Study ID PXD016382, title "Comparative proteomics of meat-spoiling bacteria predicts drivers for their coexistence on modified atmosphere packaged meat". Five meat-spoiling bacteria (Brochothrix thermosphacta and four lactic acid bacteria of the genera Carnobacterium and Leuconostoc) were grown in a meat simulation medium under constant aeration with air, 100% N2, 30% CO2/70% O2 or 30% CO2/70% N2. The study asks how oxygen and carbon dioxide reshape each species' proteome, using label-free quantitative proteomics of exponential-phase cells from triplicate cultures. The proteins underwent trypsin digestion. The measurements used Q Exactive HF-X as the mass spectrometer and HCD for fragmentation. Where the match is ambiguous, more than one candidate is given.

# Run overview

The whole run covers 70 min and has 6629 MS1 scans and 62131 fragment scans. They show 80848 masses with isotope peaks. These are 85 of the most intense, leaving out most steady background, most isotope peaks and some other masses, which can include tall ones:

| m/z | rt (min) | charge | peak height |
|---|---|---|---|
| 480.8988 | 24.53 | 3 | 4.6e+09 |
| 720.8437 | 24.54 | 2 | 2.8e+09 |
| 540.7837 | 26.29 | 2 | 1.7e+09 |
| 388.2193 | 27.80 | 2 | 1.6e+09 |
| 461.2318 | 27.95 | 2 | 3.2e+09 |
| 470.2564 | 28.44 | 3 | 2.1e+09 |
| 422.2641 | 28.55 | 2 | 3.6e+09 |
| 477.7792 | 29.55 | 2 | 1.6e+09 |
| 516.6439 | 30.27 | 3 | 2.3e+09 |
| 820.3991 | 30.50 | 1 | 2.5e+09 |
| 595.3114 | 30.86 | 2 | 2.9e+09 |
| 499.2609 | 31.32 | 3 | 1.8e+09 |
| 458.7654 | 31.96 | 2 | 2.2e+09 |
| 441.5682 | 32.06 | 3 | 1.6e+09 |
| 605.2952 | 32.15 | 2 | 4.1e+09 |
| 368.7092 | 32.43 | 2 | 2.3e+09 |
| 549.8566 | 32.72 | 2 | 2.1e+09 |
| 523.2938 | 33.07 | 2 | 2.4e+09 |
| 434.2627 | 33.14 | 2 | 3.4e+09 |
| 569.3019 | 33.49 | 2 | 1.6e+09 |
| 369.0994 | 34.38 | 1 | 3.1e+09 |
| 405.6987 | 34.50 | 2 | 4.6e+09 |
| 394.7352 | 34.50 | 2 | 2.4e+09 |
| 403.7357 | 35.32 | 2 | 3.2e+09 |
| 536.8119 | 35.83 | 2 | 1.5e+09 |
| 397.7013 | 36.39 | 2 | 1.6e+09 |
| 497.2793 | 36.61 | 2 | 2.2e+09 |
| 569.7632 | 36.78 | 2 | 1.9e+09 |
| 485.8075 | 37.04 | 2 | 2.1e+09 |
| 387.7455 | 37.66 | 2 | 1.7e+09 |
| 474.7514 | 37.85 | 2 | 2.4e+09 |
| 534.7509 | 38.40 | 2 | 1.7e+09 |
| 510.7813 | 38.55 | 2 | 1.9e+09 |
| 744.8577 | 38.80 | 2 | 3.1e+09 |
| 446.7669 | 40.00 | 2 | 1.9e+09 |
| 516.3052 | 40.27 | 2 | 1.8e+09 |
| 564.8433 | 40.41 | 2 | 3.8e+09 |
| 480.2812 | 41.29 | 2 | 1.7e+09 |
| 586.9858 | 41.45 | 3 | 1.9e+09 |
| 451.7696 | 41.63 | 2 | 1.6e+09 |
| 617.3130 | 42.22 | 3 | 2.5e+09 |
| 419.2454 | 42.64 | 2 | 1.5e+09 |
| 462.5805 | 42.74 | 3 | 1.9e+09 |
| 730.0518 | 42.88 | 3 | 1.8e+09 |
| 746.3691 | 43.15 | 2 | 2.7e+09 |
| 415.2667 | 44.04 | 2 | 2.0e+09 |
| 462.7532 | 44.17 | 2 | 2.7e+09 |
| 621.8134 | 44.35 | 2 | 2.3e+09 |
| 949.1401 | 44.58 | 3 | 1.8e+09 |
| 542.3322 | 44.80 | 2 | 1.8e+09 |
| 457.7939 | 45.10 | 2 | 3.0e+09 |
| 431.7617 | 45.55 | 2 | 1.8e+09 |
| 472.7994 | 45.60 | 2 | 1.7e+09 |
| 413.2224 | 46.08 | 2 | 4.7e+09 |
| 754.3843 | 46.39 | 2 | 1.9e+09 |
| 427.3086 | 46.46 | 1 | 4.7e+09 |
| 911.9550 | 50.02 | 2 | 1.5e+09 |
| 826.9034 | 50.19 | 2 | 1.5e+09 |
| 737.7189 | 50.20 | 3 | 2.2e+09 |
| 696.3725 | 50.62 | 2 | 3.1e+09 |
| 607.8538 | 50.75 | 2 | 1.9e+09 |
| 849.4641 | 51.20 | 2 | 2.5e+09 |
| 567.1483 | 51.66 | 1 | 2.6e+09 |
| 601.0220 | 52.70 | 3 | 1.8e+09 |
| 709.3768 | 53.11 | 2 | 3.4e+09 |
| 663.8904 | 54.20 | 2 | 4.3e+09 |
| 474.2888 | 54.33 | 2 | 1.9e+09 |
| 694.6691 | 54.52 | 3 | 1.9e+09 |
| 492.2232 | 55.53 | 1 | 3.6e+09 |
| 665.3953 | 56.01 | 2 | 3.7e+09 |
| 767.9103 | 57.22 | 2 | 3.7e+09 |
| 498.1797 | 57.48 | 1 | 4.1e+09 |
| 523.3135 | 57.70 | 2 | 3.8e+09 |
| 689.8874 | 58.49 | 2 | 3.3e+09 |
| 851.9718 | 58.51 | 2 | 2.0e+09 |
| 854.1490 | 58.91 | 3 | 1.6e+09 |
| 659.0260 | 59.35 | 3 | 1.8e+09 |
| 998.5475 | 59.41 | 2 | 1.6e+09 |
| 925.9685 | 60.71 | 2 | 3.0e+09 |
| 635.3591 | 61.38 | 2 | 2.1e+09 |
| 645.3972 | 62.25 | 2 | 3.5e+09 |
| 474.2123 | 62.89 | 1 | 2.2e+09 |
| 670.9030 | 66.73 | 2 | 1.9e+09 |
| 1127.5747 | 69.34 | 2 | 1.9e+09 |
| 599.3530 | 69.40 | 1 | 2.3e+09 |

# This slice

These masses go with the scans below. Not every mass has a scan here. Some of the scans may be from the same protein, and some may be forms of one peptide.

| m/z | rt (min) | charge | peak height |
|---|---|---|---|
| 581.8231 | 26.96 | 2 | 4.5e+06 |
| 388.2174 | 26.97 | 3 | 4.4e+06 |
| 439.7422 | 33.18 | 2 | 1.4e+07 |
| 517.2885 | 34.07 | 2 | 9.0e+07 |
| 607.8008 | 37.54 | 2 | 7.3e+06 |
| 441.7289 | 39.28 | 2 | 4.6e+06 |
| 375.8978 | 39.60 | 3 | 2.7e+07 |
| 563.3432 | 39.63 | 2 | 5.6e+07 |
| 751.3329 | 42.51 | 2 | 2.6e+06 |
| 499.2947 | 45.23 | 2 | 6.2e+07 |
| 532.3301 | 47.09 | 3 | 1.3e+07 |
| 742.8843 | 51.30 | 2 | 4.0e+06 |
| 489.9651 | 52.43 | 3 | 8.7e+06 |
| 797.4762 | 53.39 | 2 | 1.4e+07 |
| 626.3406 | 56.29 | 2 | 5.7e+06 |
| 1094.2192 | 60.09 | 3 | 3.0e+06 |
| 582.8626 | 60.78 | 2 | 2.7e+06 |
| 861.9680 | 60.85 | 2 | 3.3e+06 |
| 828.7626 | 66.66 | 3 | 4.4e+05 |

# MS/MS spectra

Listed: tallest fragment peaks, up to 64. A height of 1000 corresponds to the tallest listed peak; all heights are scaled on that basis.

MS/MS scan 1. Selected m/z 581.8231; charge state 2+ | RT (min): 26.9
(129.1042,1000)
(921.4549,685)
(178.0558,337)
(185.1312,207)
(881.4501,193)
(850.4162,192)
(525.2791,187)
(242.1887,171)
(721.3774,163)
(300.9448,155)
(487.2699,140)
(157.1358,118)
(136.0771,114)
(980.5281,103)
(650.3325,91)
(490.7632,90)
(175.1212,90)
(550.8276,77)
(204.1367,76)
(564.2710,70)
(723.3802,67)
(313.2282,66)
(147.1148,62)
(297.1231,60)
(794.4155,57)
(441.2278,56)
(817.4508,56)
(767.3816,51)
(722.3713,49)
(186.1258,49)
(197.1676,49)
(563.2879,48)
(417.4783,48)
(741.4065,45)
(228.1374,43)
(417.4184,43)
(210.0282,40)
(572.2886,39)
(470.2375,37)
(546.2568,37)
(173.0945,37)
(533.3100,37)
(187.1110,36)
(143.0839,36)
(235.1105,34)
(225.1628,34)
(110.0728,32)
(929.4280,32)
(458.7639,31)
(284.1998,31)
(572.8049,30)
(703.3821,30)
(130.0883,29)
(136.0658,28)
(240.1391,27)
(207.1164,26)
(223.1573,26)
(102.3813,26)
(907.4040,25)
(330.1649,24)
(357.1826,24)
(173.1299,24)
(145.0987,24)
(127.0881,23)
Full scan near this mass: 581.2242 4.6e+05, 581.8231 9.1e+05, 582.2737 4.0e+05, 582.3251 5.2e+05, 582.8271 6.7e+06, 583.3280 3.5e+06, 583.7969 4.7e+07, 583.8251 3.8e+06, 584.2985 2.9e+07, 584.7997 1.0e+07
Rank 1: LKAEAYPNTR
Match confidence: high
Close rivals: n/a
Source protein: NAD(P)-dependent oxidoreductase (RAK27_09395, A0AAW9K634)
Fragment matches: 136.0771 imm. Y, 175.1212 y1, 225.1628 b2-17, 242.1887 b2, 313.2282 b3, 470.2375 y4-17, 487.2699 y4, 525.2791 y9(2+), 650.3325 y5, 721.3774 y6, 850.4162 y7, 921.4549 y8

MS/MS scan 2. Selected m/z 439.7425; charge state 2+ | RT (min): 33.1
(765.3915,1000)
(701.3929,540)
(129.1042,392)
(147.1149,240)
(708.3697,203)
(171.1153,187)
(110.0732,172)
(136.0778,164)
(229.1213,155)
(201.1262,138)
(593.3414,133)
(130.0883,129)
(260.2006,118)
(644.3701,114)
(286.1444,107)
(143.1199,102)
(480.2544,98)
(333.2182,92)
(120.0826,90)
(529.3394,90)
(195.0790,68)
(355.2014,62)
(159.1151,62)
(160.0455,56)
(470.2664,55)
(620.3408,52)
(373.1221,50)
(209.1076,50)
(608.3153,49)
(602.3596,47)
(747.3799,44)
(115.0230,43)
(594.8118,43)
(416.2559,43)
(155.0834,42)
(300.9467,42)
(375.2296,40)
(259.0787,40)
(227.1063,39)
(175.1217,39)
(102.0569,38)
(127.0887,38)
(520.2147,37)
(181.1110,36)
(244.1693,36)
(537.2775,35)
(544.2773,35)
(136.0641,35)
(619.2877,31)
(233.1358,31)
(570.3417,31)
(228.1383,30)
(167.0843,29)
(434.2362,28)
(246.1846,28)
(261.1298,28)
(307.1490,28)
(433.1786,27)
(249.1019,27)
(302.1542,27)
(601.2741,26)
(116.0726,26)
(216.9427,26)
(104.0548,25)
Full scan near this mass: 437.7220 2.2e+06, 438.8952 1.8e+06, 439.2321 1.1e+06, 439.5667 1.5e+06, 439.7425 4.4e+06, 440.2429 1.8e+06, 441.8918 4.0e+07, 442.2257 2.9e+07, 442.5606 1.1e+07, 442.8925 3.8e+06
Rank 1: IGDIM(+15.99)SVK
Match confidence: high
Close rivals: n/a
Source protein: Capsular polysaccharide biosynthesis protein CpsC (RAK27_08230, A0AAW9K8N9)
Fragment matches: 104.0548 imm. M, 129.1042 y1-18, 130.0883 y1-17, 143.1199 a2, 147.1149 y1, 171.1153 b2, 201.1262 DI-28 internal, 229.1213 DI internal, 233.1358 IM(+15.99)-28 internal, 246.1846 y2, 261.1298 IM(+15.99) internal, 286.1444 b3, 333.2182 y3, 416.2559 y4-64, 433.1786 GDIM(+15.99) internal, 480.2544 y4, 529.3394 y5-64, 593.3414 y5, 644.3701 y6-64, 701.3929 y7-64, 708.3697 y6, 747.3799 y7-18, 765.3915 y7

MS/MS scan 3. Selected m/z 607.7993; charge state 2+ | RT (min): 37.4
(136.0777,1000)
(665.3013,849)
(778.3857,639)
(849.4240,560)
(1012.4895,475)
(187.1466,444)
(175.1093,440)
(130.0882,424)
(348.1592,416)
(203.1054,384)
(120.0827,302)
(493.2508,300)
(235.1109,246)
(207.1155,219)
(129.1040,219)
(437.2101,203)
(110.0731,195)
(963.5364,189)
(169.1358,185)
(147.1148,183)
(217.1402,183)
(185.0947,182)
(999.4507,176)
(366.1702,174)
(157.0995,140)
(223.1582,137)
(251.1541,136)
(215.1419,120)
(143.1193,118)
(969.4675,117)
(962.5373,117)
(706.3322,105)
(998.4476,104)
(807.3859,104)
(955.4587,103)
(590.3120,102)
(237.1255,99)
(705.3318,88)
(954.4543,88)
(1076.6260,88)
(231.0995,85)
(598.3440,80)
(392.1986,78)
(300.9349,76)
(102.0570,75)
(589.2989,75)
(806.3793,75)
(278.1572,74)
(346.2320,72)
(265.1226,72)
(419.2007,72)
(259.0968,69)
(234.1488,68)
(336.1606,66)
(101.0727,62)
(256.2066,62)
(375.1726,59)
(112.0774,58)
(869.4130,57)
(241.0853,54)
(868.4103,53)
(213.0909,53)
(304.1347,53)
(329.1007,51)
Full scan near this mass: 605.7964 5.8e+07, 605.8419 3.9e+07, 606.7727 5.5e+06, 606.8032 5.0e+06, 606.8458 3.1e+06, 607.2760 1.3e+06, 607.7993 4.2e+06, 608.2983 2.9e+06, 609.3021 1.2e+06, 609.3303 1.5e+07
Rank 1: TTYAIGDTNMK
Match confidence: high
Close rivals: n/a
Source protein: NAD(P)-dependent oxidoreductase (RAK27_09395, A0AAW9K634)
Fragment matches: 129.1040 y1-18, 130.0882 y1-17, 136.0777 imm. Y, 147.1148 y1, 175.1093 a2, 185.0947 b2-18, 203.1054 b2, 207.1155 YA-28 internal, 235.1109 YA internal, 237.1255 TY-28 internal, 265.1226 TY internal, 278.1572 y2, 336.1606 TYA internal, 348.1592 b3-18, 366.1702 b3, 375.1726 y3-17, 392.1986 y3, 419.2007 b4-18, 437.2101 b4, 493.2508 y4, 665.3013 y6, 778.3857 y7, 849.4240 y8, 1012.4895 y9

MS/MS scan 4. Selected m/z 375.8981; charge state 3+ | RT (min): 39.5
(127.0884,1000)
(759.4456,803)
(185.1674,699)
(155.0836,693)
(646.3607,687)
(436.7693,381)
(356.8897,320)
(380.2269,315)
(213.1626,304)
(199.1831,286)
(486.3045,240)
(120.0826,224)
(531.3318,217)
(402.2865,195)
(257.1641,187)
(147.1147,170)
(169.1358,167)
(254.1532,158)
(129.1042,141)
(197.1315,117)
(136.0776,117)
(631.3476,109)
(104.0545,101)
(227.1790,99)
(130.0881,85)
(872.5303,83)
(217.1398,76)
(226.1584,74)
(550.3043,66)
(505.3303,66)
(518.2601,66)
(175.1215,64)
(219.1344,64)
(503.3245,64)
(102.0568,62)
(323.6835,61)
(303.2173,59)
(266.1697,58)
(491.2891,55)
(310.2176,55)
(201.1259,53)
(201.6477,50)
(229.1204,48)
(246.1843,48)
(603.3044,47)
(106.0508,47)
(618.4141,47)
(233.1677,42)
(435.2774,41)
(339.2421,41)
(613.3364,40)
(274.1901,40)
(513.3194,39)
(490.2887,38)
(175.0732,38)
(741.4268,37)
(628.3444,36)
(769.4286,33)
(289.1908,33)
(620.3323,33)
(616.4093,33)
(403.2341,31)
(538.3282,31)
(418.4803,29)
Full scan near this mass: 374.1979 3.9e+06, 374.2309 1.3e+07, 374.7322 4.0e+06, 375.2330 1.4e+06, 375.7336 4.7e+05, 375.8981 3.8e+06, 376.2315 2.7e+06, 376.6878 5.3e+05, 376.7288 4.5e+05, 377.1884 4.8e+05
Rank 1: GPVILDEVRK
Match confidence: high
Close rivals: n/a
Source protein: Capsular polysaccharide biosynthesis protein CpsC (RAK27_08230, A0AAW9K8N9)
Fragment matches: 102.0568 imm. E, 127.0884 a2, 129.1042 y1-18, 130.0881 y1-17, 147.1147 y1, 155.0836 b2, 169.1358 PV-28 internal, 185.1674 VI-28 internal, 197.1315 PV internal, 199.1831 IL-28 internal, 201.1259 LD-28 internal, 201.6477 y3(2+), 213.1626 VI internal, 226.1584 a3, 227.1790 IL internal, 229.1204 LD internal, 254.1532 b3, 257.1641 y4-18(2+), 266.1697 y4(2+), 303.2173 y2, 310.2176 PVI internal, 323.6835 y5(2+), 356.8897 y9(3+), 380.2269 y6(2+), 402.2865 y3, 436.7693 y7(2+), 486.3045 y8(2+), 490.2887 b9(2+), 513.3194 y4-18, 531.3318 y4, 538.3282 PVILD internal, 628.3444 y5-18, 646.3607 y5, 759.4456 y6, 872.5303 y7

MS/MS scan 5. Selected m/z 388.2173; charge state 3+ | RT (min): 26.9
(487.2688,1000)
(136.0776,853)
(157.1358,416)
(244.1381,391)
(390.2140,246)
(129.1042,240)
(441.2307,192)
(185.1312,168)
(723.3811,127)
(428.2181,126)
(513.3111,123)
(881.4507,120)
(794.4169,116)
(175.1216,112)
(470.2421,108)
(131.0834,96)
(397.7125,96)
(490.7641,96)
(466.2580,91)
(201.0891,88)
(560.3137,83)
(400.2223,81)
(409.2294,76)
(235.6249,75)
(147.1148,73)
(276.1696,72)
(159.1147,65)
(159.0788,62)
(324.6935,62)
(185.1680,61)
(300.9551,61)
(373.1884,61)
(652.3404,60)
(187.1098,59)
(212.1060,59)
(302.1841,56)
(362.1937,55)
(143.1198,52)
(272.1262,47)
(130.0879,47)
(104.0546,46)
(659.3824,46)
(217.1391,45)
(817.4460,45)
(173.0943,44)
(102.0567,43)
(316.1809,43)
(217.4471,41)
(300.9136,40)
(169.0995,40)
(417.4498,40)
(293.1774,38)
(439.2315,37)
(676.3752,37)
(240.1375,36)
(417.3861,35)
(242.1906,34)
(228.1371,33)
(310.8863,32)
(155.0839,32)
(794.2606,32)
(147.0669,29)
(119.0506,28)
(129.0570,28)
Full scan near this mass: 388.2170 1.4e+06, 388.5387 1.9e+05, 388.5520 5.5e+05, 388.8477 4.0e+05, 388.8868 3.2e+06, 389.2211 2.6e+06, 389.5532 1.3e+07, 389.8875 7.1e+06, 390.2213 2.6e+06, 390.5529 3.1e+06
Same neutral mass as scan 1, at another charge and at about the same time. The peaks in common include scan 1's b2, y1 and y4.
Rank 1: LKAEAYPNTR
Match confidence: high
Close rivals: n/a
Source protein: NAD(P)-dependent oxidoreductase (RAK27_09395, A0AAW9K634)
Fragment matches: 102.0567 imm. E, 136.0776 imm. Y, 173.0943 AE-28 internal, 175.1216 y1, 201.0891 AE internal, 212.1060 PN internal, 235.6249 y4-17(2+), 242.1906 b2, 244.1381 y4(2+), 272.1262 AEA internal, 276.1696 y2, 373.1884 y3-17, 390.2140 y3, 400.2223 KAEA internal, 470.2421 y4-17, 487.2688 y4, 513.3111 b5, 676.3752 b6

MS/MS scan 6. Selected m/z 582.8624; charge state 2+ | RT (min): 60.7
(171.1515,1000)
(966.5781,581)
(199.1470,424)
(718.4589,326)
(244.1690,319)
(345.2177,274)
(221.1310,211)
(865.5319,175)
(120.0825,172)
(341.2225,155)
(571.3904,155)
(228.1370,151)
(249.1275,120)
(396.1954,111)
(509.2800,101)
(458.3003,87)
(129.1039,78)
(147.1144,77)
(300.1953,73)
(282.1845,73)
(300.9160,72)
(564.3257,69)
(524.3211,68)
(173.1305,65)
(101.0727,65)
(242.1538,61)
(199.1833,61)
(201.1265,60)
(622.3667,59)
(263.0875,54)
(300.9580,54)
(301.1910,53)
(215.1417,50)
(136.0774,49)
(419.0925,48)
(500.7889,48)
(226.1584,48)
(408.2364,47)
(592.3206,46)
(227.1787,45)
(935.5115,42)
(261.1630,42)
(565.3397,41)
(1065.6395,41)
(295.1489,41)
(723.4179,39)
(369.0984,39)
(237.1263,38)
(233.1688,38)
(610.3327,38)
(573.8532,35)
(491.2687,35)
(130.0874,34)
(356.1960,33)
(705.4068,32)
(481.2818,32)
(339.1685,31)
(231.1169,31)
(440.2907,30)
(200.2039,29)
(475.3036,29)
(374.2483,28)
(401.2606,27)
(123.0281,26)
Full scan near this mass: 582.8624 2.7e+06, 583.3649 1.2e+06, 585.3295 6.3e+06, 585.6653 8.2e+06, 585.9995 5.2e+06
Rank 1: VVTFFLITPK
Match confidence: high
Close rivals: n/a
Source protein: Capsular polysaccharide biosynthesis protein CpsC (RAK27_08230, A0AAW9K8N9)
Fragment matches: 120.0825 imm. F, 129.1039 y1-18, 130.0874 y1-17, 147.1144 y1, 171.1515 a2, 173.1305 VT-28 internal, 199.1470 b2, 199.1833 LI-28 internal, 201.1265 VT internal, 215.1417 IT internal, 221.1310 TF-28 internal, 226.1584 y2-18, 227.1787 LI internal, 231.1169 TF-18 internal, 233.1688 FL-28 internal, 244.1690 y2, 249.1275 TF internal, 261.1630 FL internal, 282.1845 b3-18, 295.1489 FF internal, 300.1953 b3, 345.2177 y3, 374.2483 FLI internal, 396.1954 TFF internal, 408.2364 FFL internal, 440.2907 y4-18, 458.3003 y4, 509.2800 TFFL internal, 524.3211 y9-18(2+), 571.3904 y5, 573.8532 precursor-18(2+), 718.4589 y6, 865.5319 y7, 966.5781 y8, 1065.6395 y9

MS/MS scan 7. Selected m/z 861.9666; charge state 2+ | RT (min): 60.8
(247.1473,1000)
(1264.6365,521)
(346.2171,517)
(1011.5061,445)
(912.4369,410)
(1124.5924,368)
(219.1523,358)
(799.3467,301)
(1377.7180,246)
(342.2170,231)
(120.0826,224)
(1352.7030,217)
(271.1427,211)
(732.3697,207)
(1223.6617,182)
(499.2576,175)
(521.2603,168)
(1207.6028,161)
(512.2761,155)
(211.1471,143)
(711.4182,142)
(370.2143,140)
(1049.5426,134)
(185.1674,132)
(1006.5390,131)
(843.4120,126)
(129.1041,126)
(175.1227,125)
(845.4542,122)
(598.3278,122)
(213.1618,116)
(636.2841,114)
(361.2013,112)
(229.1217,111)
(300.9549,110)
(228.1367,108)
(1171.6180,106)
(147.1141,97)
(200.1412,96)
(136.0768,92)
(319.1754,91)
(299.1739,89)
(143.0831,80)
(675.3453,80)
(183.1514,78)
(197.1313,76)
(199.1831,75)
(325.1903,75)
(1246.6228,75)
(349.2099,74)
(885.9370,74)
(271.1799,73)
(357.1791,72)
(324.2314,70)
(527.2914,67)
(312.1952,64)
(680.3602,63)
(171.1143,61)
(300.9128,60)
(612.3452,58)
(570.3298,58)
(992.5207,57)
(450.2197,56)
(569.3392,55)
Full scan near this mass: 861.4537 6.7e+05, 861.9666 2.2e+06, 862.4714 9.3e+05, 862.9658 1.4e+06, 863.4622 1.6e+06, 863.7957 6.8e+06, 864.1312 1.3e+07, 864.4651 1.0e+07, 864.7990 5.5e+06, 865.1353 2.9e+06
Rank 1: VFVLGGTGFLGYYTTK
Match confidence: fairly high
Close rivals: n/a
Source protein: NAD(P)-dependent oxidoreductase (RAK27_09395, A0AAW9K634)
Fragment matches: 120.0826 imm. F, 129.1041 y1-18, 136.0768 imm. Y, 147.1141 y1, 171.1143 LG internal, 185.1674 VL-28 internal, 213.1618 VL internal, 219.1523 a2, 228.1367 LGG internal, 247.1473 b2, 346.2171 b3, 349.2099 y3, 512.2761 y4, 675.3453 y5, 680.3602 y13-18(2+), 732.3697 y6, 845.4542 y7, 992.5207 y8, 1049.5426 y9, 1207.6028 y11, 1246.6228 y12-18, 1264.6365 y12, 1377.7180 y13
Further peaks fit a co-eluting peptide: AAAGVEVLVIYDAMGSR (2+), giving 143.0831 b2, 175.1227 y1, 271.1427 b4, 319.1754 y3, 370.2143 b5, 450.2197 y4, 499.2576 b6, 521.2603 y5, 598.3278 b7, 636.2841 y6, 799.3467 y7, 912.4369 y8, 1011.5061 y9, 1124.5924 y10, 1223.6617 y11, 1352.7030 y12

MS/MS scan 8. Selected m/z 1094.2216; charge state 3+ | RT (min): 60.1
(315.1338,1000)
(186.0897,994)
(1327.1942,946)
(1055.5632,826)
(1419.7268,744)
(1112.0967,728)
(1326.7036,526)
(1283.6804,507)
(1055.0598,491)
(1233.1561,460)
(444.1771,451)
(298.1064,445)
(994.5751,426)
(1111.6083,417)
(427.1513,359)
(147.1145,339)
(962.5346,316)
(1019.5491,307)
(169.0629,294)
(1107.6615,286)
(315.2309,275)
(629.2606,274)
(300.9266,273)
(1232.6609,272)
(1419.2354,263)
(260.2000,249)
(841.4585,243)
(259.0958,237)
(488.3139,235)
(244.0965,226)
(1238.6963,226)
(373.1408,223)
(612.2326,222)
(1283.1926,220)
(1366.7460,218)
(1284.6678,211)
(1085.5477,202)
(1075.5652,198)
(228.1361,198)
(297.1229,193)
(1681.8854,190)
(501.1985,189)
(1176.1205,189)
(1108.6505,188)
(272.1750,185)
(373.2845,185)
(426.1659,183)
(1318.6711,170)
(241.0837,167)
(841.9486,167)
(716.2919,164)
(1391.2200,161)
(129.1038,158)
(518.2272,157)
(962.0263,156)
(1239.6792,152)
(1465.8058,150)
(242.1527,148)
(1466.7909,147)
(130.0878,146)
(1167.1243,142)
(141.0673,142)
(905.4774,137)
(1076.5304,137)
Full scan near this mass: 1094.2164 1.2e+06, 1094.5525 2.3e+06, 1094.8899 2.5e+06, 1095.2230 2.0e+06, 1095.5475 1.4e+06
Rank 1: ANEEGQSTNQLADLQTDVQMINTYKDIIK
Match confidence: high
Close rivals: n/a
Source protein: Capsular polysaccharide biosynthesis protein CpsC (RAK27_08230, A0AAW9K8N9)
Fragment matches: 129.1038 y1-18, 130.0878 y1-17, 147.1145 y1, 169.0629 b2-17, 186.0897 b2, 228.1361 VQ internal, 241.0837 EE-18 internal, 242.1527 QL internal, 244.0965 NE internal, 259.0958 EE internal, 260.2000 y2, 297.1229 b3-18, 298.1064 b3-17, 315.1338 b3, 373.1408 NEE internal, 373.2845 y3, 426.1659 b4-18, 427.1513 b4-17, 444.1771 b4, 488.3139 y4, 501.1985 b5, 612.2326 b6-17, 629.2606 b6, 716.2919 b7, 841.4585 y14(2+), 905.4774 y15(2+), 962.0263 y16(2+), 962.5346 y16(2+) isotope, 994.5751 y8, 1019.5491 y17(2+), 1055.0598 y18(2+), 1055.5632 y18(2+) isotope, 1107.6615 y9, 1111.6083 y19(2+), 1167.1243 y20-17(2+), 1232.6609 y21(2+), 1233.1561 y21(2+) isotope, 1238.6963 y10, 1283.1926 y22(2+), 1326.7036 y23(2+), 1327.1942 y23(2+) isotope, 1366.7460 y11, 1419.2354 y25(2+), 1419.7268 y25(2+) isotope, 1465.8058 y12, 1681.8854 y14

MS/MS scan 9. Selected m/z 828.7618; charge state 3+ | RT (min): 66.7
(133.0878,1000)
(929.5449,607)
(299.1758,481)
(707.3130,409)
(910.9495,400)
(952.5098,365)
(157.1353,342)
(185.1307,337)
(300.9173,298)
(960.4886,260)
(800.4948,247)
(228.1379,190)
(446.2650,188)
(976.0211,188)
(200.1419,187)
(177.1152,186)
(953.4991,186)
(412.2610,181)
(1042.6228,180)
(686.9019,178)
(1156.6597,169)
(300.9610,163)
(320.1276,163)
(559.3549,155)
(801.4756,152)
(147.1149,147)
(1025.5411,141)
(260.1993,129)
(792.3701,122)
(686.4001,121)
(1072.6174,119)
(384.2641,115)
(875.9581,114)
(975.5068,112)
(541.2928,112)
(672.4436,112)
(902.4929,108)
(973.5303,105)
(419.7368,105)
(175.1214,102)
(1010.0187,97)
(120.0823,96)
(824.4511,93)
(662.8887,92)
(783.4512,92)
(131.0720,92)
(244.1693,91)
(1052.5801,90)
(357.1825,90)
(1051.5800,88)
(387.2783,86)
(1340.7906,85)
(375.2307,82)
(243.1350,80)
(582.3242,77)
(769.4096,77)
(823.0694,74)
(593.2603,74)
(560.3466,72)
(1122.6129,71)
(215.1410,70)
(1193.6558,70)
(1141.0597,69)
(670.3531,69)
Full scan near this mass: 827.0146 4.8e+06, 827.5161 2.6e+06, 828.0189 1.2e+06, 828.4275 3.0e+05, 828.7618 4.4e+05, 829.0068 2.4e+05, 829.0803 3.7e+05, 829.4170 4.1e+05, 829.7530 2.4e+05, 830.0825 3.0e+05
Rank 1: GGTAM(+15.99)VTVEQ(+0.98)VAEAAVGALENGVHR selected as M+1
Match confidence: medium
Close rivals: GGTAM(+15.99)VTVEQVAEAAVGALENGVHR selected as M+2 [very low]
Deamidation and a 13C precursor both add about 1 Da.
Source protein: NAD(P)-dependent oxidoreductase (RAK27_09395, A0AAW9K634)
Fragment matches, taking the likeliest candidate: 175.1214 y1, 582.3242 y5, 824.4511 y7, 875.9581 y17(2+), 952.5098 y9, 1025.5411 y20(2+), 1051.5800 y10, 1052.5801 y10 isotope, 1122.6129 y11, 1193.6558 y12

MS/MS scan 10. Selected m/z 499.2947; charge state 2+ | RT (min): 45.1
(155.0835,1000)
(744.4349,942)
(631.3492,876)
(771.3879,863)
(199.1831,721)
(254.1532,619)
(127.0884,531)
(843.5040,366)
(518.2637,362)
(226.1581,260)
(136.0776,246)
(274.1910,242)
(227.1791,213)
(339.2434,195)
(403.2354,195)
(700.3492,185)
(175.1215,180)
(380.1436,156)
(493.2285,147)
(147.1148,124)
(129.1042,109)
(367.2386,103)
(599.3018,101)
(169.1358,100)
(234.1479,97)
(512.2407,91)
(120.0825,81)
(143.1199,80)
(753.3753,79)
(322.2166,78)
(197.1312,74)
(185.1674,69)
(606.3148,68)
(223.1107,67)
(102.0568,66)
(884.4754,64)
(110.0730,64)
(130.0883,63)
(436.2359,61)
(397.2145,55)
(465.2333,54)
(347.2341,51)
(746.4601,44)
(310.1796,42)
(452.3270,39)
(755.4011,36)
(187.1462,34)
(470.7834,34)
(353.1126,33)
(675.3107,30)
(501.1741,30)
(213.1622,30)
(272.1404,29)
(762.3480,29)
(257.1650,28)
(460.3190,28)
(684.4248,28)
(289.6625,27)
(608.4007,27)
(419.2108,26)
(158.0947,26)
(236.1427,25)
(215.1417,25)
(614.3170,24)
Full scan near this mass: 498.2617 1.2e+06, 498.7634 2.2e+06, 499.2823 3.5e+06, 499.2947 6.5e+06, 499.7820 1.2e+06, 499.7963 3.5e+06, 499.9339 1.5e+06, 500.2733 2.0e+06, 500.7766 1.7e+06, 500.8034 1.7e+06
Relative to scan 4, the neutral mass is about 128.10 Da lighter. Recurring here: scan 4's b2 and b3. Moved by the same mass: scan 4's y2 to 175.1215 (y1 here), y3 to 274.1910 (y2 here), y4 to 403.2354 (y3 here), y5 to 518.2637 (y4 here), y6 to 631.3492 (y5 here).
Rank 1: GPVILDEVR
Match confidence: high
Close rivals: n/a
Source protein: Capsular polysaccharide biosynthesis protein CpsC (RAK27_08230, A0AAW9K8N9)
Fragment matches: 102.0568 imm. E, 127.0884 a2, 155.0835 b2, 158.0947 y1-17, 169.1358 PV-28 internal, 175.1215 y1, 185.1674 VI-28 internal, 197.1312 PV internal, 213.1622 VI internal, 226.1581 a3, 236.1427 b3-18, 254.1532 b3, 257.1650 y2-17, 274.1910 y2, 339.2434 a4, 367.2386 b4, 403.2354 y3, 470.7834 y8(2+), 518.2637 y4, 614.3170 y5-17, 631.3492 y5, 744.4349 y6, 843.5040 y7
Further peaks fit a co-eluting peptide: LIATYFNR (2+), giving 227.1791 b2, 436.2359 y3, 599.3018 y4, 700.3492 y5, 771.3879 y6, 884.4754 y7

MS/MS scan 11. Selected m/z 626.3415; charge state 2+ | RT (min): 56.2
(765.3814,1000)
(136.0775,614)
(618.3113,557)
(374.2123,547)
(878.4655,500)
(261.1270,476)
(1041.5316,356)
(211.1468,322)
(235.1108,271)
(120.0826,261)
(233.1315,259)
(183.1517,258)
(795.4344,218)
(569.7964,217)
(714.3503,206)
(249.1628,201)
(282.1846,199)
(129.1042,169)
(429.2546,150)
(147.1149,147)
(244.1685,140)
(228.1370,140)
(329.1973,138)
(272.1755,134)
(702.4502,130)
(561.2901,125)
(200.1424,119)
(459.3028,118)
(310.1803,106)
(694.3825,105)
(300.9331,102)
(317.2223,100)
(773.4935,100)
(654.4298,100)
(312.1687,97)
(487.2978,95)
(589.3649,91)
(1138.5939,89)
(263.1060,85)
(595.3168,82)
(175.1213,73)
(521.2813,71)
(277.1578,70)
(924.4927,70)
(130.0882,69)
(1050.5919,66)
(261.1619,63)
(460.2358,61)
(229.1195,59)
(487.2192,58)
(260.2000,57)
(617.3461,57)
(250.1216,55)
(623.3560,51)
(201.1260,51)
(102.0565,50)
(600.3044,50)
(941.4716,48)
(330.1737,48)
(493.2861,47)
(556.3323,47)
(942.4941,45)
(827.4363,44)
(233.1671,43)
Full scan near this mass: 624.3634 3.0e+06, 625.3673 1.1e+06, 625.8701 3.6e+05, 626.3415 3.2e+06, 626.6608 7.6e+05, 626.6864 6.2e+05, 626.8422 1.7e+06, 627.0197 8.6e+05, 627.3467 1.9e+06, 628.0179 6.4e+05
Rank 1: LPYIFGTMPGR
Match confidence: high
Close rivals: n/a
Source protein: NAD(P)-dependent oxidoreductase (RAK27_09395, A0AAW9K634)
Fragment matches: 120.0826 imm. F, 136.0775 imm. Y, 175.1213 y1, 183.1517 a2, 211.1468 b2, 233.1315 PY-28 internal, 233.1671 IF-28 internal, 249.1628 YI-28 internal, 261.1270 PY internal, 261.1619 IF internal, 277.1578 YI internal, 312.1687 y3-17, 329.1973 y3, 374.2123 b3, 459.3028 a4, 460.2358 y4, 487.2978 b4, 521.2813 PYIF internal, 561.2901 y5, 569.7964 y10(2+), 600.3044 y6-18, 618.3113 y6, 765.3814 y7, 878.4655 y8, 1041.5316 y9, 1138.5939 y10

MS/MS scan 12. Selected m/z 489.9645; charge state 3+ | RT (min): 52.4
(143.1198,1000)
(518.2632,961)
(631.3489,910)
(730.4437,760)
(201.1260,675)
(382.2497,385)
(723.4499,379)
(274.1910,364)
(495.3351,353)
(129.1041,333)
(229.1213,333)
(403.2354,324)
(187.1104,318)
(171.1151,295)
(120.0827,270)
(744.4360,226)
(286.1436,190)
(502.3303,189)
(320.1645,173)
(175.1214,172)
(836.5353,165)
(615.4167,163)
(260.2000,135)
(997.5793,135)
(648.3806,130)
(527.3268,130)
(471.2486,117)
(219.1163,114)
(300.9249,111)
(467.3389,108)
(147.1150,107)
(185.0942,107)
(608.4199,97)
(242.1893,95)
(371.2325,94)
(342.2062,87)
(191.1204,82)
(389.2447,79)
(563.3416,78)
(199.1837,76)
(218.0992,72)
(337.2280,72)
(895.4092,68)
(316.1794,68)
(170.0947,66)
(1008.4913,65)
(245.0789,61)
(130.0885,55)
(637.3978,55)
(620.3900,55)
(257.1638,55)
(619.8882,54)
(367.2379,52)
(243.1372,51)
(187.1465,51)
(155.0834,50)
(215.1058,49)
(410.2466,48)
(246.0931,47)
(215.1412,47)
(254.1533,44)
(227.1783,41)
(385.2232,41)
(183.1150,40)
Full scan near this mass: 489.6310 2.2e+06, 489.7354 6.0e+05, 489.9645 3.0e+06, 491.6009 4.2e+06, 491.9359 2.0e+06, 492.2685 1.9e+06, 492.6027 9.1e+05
Rank 1: DIIKGPVILDEVR selected as M+1
Match confidence: high
Close rivals: n/a
Source protein: Capsular polysaccharide biosynthesis protein CpsC (RAK27_08230, A0AAW9K8N9)
Fragment matches: 155.0834 GP internal, 175.1214 y1, 199.1837 II-28 internal, 201.1260 a2, 227.1783 II internal, 229.1213 b2, 242.1893 IK internal, 245.0789 DE internal, 254.1533 GPV internal, 257.1638 y2-17, 274.1910 y2, 316.1794 y5(2+), 342.2062 b3, 367.2379 GPVI internal, 382.2497 KGPV internal, 385.2232 y3-18, 403.2354 y3, 471.2486 ILDE internal, 518.2632 y4, 527.3268 b5, 563.3416 y10(2+), 619.8882 y11(2+), 620.3900 y11(2+) isotope, 631.3489 y5, 723.4499 b7, 744.4360 y6, 836.5353 b8, 997.5793 y9

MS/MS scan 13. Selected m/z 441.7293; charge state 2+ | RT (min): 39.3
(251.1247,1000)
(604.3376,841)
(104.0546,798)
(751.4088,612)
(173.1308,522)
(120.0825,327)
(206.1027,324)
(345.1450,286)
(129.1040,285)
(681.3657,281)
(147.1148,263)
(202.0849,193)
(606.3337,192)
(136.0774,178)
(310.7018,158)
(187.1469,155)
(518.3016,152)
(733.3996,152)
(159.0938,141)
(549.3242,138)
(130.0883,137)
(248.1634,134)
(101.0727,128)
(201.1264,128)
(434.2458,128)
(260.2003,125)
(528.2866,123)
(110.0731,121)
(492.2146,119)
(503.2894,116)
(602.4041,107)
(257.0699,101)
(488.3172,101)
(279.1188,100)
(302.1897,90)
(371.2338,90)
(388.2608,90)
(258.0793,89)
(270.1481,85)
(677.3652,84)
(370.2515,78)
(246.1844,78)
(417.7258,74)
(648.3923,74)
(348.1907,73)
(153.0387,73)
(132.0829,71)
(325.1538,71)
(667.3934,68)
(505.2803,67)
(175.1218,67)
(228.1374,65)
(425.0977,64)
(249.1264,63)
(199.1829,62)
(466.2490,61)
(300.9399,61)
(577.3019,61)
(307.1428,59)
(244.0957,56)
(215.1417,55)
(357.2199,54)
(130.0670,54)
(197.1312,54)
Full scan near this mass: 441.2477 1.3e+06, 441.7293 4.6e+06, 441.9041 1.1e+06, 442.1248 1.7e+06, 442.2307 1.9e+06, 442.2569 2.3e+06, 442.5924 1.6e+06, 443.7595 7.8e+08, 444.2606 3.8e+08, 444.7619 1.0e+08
Rank 1: MFTDQIK
Match confidence: high
Close rivals: n/a
Source protein: NAD(P)-dependent oxidoreductase (RAK27_09395, A0AAW9K634)
Fragment matches: 101.0727 imm. Q, 104.0546 imm. M, 120.0825 imm. F, 129.1040 y1-18, 130.0883 y1-17, 147.1148 y1, 244.0957 DQ internal, 249.1264 FT internal, 251.1247 a2, 260.2003 y2, 279.1188 b2, 345.1450 TDQ internal, 370.2515 y3-18, 371.2338 y3-17, 388.2608 y3, 492.2146 FTDQ internal, 503.2894 y4, 604.3376 y5, 733.3996 y6-18, 751.4088 y6
Further peaks fit a co-eluting peptide: LLHGQVATAWTK (3+), giving 248.1634 y2, 434.2458 y3, 505.2803 y4, 549.3242 b5, 606.3337 y5, 648.3923 b6

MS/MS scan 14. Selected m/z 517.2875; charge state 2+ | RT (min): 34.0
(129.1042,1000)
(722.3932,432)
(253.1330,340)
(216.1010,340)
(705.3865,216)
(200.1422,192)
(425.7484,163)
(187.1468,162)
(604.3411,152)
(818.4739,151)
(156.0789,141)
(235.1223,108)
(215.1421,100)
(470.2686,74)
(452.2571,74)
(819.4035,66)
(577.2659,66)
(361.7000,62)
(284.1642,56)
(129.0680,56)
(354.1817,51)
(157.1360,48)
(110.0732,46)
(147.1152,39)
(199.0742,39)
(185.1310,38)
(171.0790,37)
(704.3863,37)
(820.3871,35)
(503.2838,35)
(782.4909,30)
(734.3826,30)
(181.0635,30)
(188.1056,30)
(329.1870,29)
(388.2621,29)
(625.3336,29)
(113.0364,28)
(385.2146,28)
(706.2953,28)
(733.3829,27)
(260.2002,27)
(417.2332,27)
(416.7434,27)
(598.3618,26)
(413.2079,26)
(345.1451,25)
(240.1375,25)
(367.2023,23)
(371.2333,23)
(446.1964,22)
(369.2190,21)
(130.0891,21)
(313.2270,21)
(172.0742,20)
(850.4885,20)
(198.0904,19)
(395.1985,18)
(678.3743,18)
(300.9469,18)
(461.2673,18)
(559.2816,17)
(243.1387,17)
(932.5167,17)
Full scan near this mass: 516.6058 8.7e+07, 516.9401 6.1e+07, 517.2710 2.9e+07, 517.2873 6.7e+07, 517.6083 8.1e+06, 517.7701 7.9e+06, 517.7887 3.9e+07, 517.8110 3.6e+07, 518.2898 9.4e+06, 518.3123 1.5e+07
Rank 1: TNLTTDQLK
Match confidence: high
Close rivals: n/a
Source protein: Capsular polysaccharide biosynthesis protein CpsC (RAK27_08230, A0AAW9K8N9)
Fragment matches: 129.1042 y1-18, 130.0891 y1-17, 147.1152 y1, 188.1056 a2, 198.0904 b2-18, 199.0742 b2-17, 216.1010 b2, 260.2002 y2, 329.1870 b3, 345.1451 TDQ internal, 371.2333 y3-17, 388.2621 y3, 413.2079 b4-17, 446.1964 TTDQ internal, 503.2838 y4, 604.3411 y5, 705.3865 y6, 818.4739 y7, 932.5167 y8

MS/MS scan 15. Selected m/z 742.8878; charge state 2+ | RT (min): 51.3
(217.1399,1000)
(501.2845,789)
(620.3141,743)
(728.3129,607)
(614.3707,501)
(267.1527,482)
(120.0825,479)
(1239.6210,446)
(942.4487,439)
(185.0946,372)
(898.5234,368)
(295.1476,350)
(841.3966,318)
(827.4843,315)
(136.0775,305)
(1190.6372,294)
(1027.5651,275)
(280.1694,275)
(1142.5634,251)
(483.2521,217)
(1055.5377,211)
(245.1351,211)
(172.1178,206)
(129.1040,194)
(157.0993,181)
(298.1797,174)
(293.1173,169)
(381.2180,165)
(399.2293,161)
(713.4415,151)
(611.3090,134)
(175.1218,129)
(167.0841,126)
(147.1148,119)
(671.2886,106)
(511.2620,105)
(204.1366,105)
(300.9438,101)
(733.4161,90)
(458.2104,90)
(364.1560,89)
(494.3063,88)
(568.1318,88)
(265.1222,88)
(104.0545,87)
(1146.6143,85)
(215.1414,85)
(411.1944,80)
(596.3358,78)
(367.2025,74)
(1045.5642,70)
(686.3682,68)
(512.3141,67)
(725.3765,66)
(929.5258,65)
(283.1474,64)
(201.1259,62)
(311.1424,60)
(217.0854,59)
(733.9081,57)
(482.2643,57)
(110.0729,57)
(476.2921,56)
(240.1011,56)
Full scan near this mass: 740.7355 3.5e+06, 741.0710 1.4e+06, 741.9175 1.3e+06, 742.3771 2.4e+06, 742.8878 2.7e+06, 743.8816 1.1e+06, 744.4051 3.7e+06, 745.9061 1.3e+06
Rank 1: FFYEANVLPTQR
Match confidence: high
Close rivals: n/a
Source protein: NAD(P)-dependent oxidoreductase (RAK27_09395, A0AAW9K634)
Fragment matches: 120.0825 imm. F, 136.0775 imm. Y, 175.1218 y1, 267.1527 a2, 295.1476 b2, 364.1560 YEA internal, 458.2104 b3, 501.2845 y4, 614.3707 y5, 713.4415 y6, 827.4843 y7, 898.5234 y8, 1027.5651 y9, 1190.6372 y10

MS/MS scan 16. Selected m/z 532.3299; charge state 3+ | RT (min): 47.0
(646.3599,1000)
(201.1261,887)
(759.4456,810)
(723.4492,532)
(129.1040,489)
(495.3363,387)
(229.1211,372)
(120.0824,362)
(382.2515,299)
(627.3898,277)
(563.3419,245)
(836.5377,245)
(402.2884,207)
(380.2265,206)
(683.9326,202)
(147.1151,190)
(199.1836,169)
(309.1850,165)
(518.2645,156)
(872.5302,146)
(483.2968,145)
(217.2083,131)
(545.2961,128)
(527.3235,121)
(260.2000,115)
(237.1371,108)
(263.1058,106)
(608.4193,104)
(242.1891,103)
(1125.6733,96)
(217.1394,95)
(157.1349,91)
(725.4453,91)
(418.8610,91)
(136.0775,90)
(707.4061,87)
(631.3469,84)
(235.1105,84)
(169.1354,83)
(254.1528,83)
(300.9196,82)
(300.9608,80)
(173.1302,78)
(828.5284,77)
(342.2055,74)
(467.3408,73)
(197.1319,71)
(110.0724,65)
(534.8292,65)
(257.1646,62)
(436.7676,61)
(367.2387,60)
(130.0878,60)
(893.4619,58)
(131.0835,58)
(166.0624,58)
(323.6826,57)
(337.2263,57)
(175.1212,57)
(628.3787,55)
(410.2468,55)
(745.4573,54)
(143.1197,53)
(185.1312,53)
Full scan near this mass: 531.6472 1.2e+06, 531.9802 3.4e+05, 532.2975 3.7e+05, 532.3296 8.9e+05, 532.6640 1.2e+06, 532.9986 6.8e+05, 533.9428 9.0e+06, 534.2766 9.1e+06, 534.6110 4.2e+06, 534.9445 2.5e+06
Against scan 4, the neutral mass is about 469.30 Da heavier. Shared peaks include scan 4's y1, y3, y5, y5(2+), y6, y6(2+), y7 and y7(2+). Shifted by that mass: that scan's b3 to 723.4492 (b7 here).
Rank 1: DIIKGPVILDEVRK
Match confidence: high
Close rivals: n/a
Source protein: Capsular polysaccharide biosynthesis protein CpsC (RAK27_08230, A0AAW9K8N9)
Fragment matches: 129.1040 y1-18, 130.0878 y1-17, 147.1151 y1, 169.1354 PV-28 internal, 197.1319 PV internal, 201.1261 a2, 229.1211 b2, 242.1891 IK internal, 254.1528 GPV internal, 257.1646 y4-18(2+), 323.6826 y5(2+), 342.2055 b3, 367.2387 GPVI internal, 380.2265 y6(2+), 382.2515 KGPV internal, 402.2884 y3, 436.7676 y7(2+), 527.3235 b5, 534.8292 y9(2+), 563.3419 y10(2+), 627.3898 y11(2+), 646.3599 y5, 683.9326 y12(2+), 723.4492 b7, 759.4456 y6, 836.5377 b8, 872.5302 y7, 1125.6733 y10

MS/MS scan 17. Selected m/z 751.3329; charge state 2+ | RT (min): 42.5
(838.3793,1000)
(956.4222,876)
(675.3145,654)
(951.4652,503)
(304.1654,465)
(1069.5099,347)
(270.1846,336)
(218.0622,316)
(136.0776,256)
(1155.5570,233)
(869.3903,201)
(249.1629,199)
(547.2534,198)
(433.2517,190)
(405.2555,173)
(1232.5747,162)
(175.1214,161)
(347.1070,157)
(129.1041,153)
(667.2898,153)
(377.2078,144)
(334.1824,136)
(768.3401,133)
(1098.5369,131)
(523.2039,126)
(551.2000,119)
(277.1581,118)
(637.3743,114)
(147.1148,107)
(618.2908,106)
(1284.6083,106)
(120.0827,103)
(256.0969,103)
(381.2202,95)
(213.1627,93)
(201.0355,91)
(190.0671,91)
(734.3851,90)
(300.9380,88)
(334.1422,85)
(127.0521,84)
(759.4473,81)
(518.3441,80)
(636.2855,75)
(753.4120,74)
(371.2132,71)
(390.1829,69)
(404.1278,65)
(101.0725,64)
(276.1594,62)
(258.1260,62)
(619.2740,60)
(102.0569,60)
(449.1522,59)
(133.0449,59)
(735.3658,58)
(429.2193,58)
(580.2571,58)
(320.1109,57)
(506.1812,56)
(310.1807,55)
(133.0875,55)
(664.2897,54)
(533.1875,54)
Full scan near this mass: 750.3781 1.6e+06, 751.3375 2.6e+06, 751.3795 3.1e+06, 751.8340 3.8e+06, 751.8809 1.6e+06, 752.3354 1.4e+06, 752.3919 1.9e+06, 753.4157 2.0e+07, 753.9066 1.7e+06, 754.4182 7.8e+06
Rank 1: GC(+57.02)EGFIYGAGADER
Match confidence: high
Close rivals: n/a
Source protein: NAD(P)-dependent oxidoreductase (RAK27_09395, A0AAW9K634)
Fragment matches: 102.0569 imm. E, 120.0827 imm. F, 133.0449 imm. C(cam), 136.0776 imm. Y, 175.1214 y1, 190.0671 a2, 218.0622 b2, 249.1629 IY-28 internal, 277.1581 IY internal, 304.1654 y2, 334.1422 EGF internal, 334.1824 IYG internal, 347.1070 b3, 404.1278 b4, 523.2039 a5, 533.1875 b5-18, 547.2534 y5, 551.2000 b5, 618.2908 y6, 636.2855 a6, 664.2897 b6, 675.3145 y7, 838.3793 y8, 951.4652 y9, 1098.5369 y10, 1155.5570 y11, 1284.6083 y12
Further peaks fit a co-eluting peptide: VGIYISTTSAC(+57.02)SSR (2+), giving 270.1846 b3, 433.2517 b4, 580.2571 y5, 667.2898 y6, 768.3401 y7, 869.3903 y8, 956.4222 y9, 1069.5099 y10, 1232.5747 y11

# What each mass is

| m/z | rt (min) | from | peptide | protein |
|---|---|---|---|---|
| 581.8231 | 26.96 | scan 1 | LKAEAYPNTR | NAD(P)-dependent oxidoreductase (A0AAW9K634) |
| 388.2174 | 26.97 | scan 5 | LKAEAYPNTR | NAD(P)-dependent oxidoreductase (A0AAW9K634) |
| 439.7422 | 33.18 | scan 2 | IGDIM(+15.99)SVK | Capsular polysaccharide biosynthesis protein CpsC (A0AAW9K8N9) |
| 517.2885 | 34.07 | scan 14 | TNLTTDQLK | Capsular polysaccharide biosynthesis protein CpsC (A0AAW9K8N9) |
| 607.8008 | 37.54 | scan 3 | TTYAIGDTNMK | NAD(P)-dependent oxidoreductase (A0AAW9K634) |
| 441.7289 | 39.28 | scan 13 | MFTDQIK | NAD(P)-dependent oxidoreductase (A0AAW9K634) |
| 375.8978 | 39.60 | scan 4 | GPVILDEVRK | Capsular polysaccharide biosynthesis protein CpsC (A0AAW9K8N9) |
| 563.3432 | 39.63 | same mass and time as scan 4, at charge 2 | GPVILDEVRK | Capsular polysaccharide biosynthesis protein CpsC (A0AAW9K8N9) |
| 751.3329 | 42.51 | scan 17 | GC(+57.02)EGFIYGAGADER | NAD(P)-dependent oxidoreductase (A0AAW9K634) |
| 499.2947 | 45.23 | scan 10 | GPVILDEVR | Capsular polysaccharide biosynthesis protein CpsC (A0AAW9K8N9) |
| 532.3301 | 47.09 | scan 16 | DIIKGPVILDEVRK | Capsular polysaccharide biosynthesis protein CpsC (A0AAW9K8N9) |
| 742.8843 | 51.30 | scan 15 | FFYEANVLPTQR | NAD(P)-dependent oxidoreductase (A0AAW9K634) |
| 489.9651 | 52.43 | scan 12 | DIIKGPVILDEVR selected as M+1 | Capsular polysaccharide biosynthesis protein CpsC (A0AAW9K8N9) |
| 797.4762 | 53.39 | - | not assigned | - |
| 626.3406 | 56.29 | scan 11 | LPYIFGTMPGR | NAD(P)-dependent oxidoreductase (A0AAW9K634) |
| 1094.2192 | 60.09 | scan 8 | ANEEGQSTNQLADLQTDVQMINTYKDIIK | Capsular polysaccharide biosynthesis protein CpsC (A0AAW9K8N9) |
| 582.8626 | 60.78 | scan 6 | VVTFFLITPK | Capsular polysaccharide biosynthesis protein CpsC (A0AAW9K8N9) |
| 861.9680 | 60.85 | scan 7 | VFVLGGTGFLGYYTTK | NAD(P)-dependent oxidoreductase (A0AAW9K634) |
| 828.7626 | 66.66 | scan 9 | GGTAM(+15.99)VTVEQ(+0.98)VAEAAVGALENGVHR selected as M+1 (uncertain) | NAD(P)-dependent oxidoreductase (A0AAW9K634) |

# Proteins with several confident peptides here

- Scans 1, 3, 5, 7, 9, 11, 13, 15 and 17: 8 peptides of NAD(P)-dependent oxidoreductase (RAK27_09395, A0AAW9K634). These scans cover residues 5-20, 68-81, 91-102, 134-143, 165-175, 181-187 and 197-232 of its 323 residues.
- Scans 2, 4, 6, 8, 10, 12, 14 and 16: 8 peptides of Capsular polysaccharide biosynthesis protein CpsC (RAK27_08230, A0AAW9K8N9). These scans cover residues 34-43, 55-93, 97-105 and 146-153 of its 245 residues.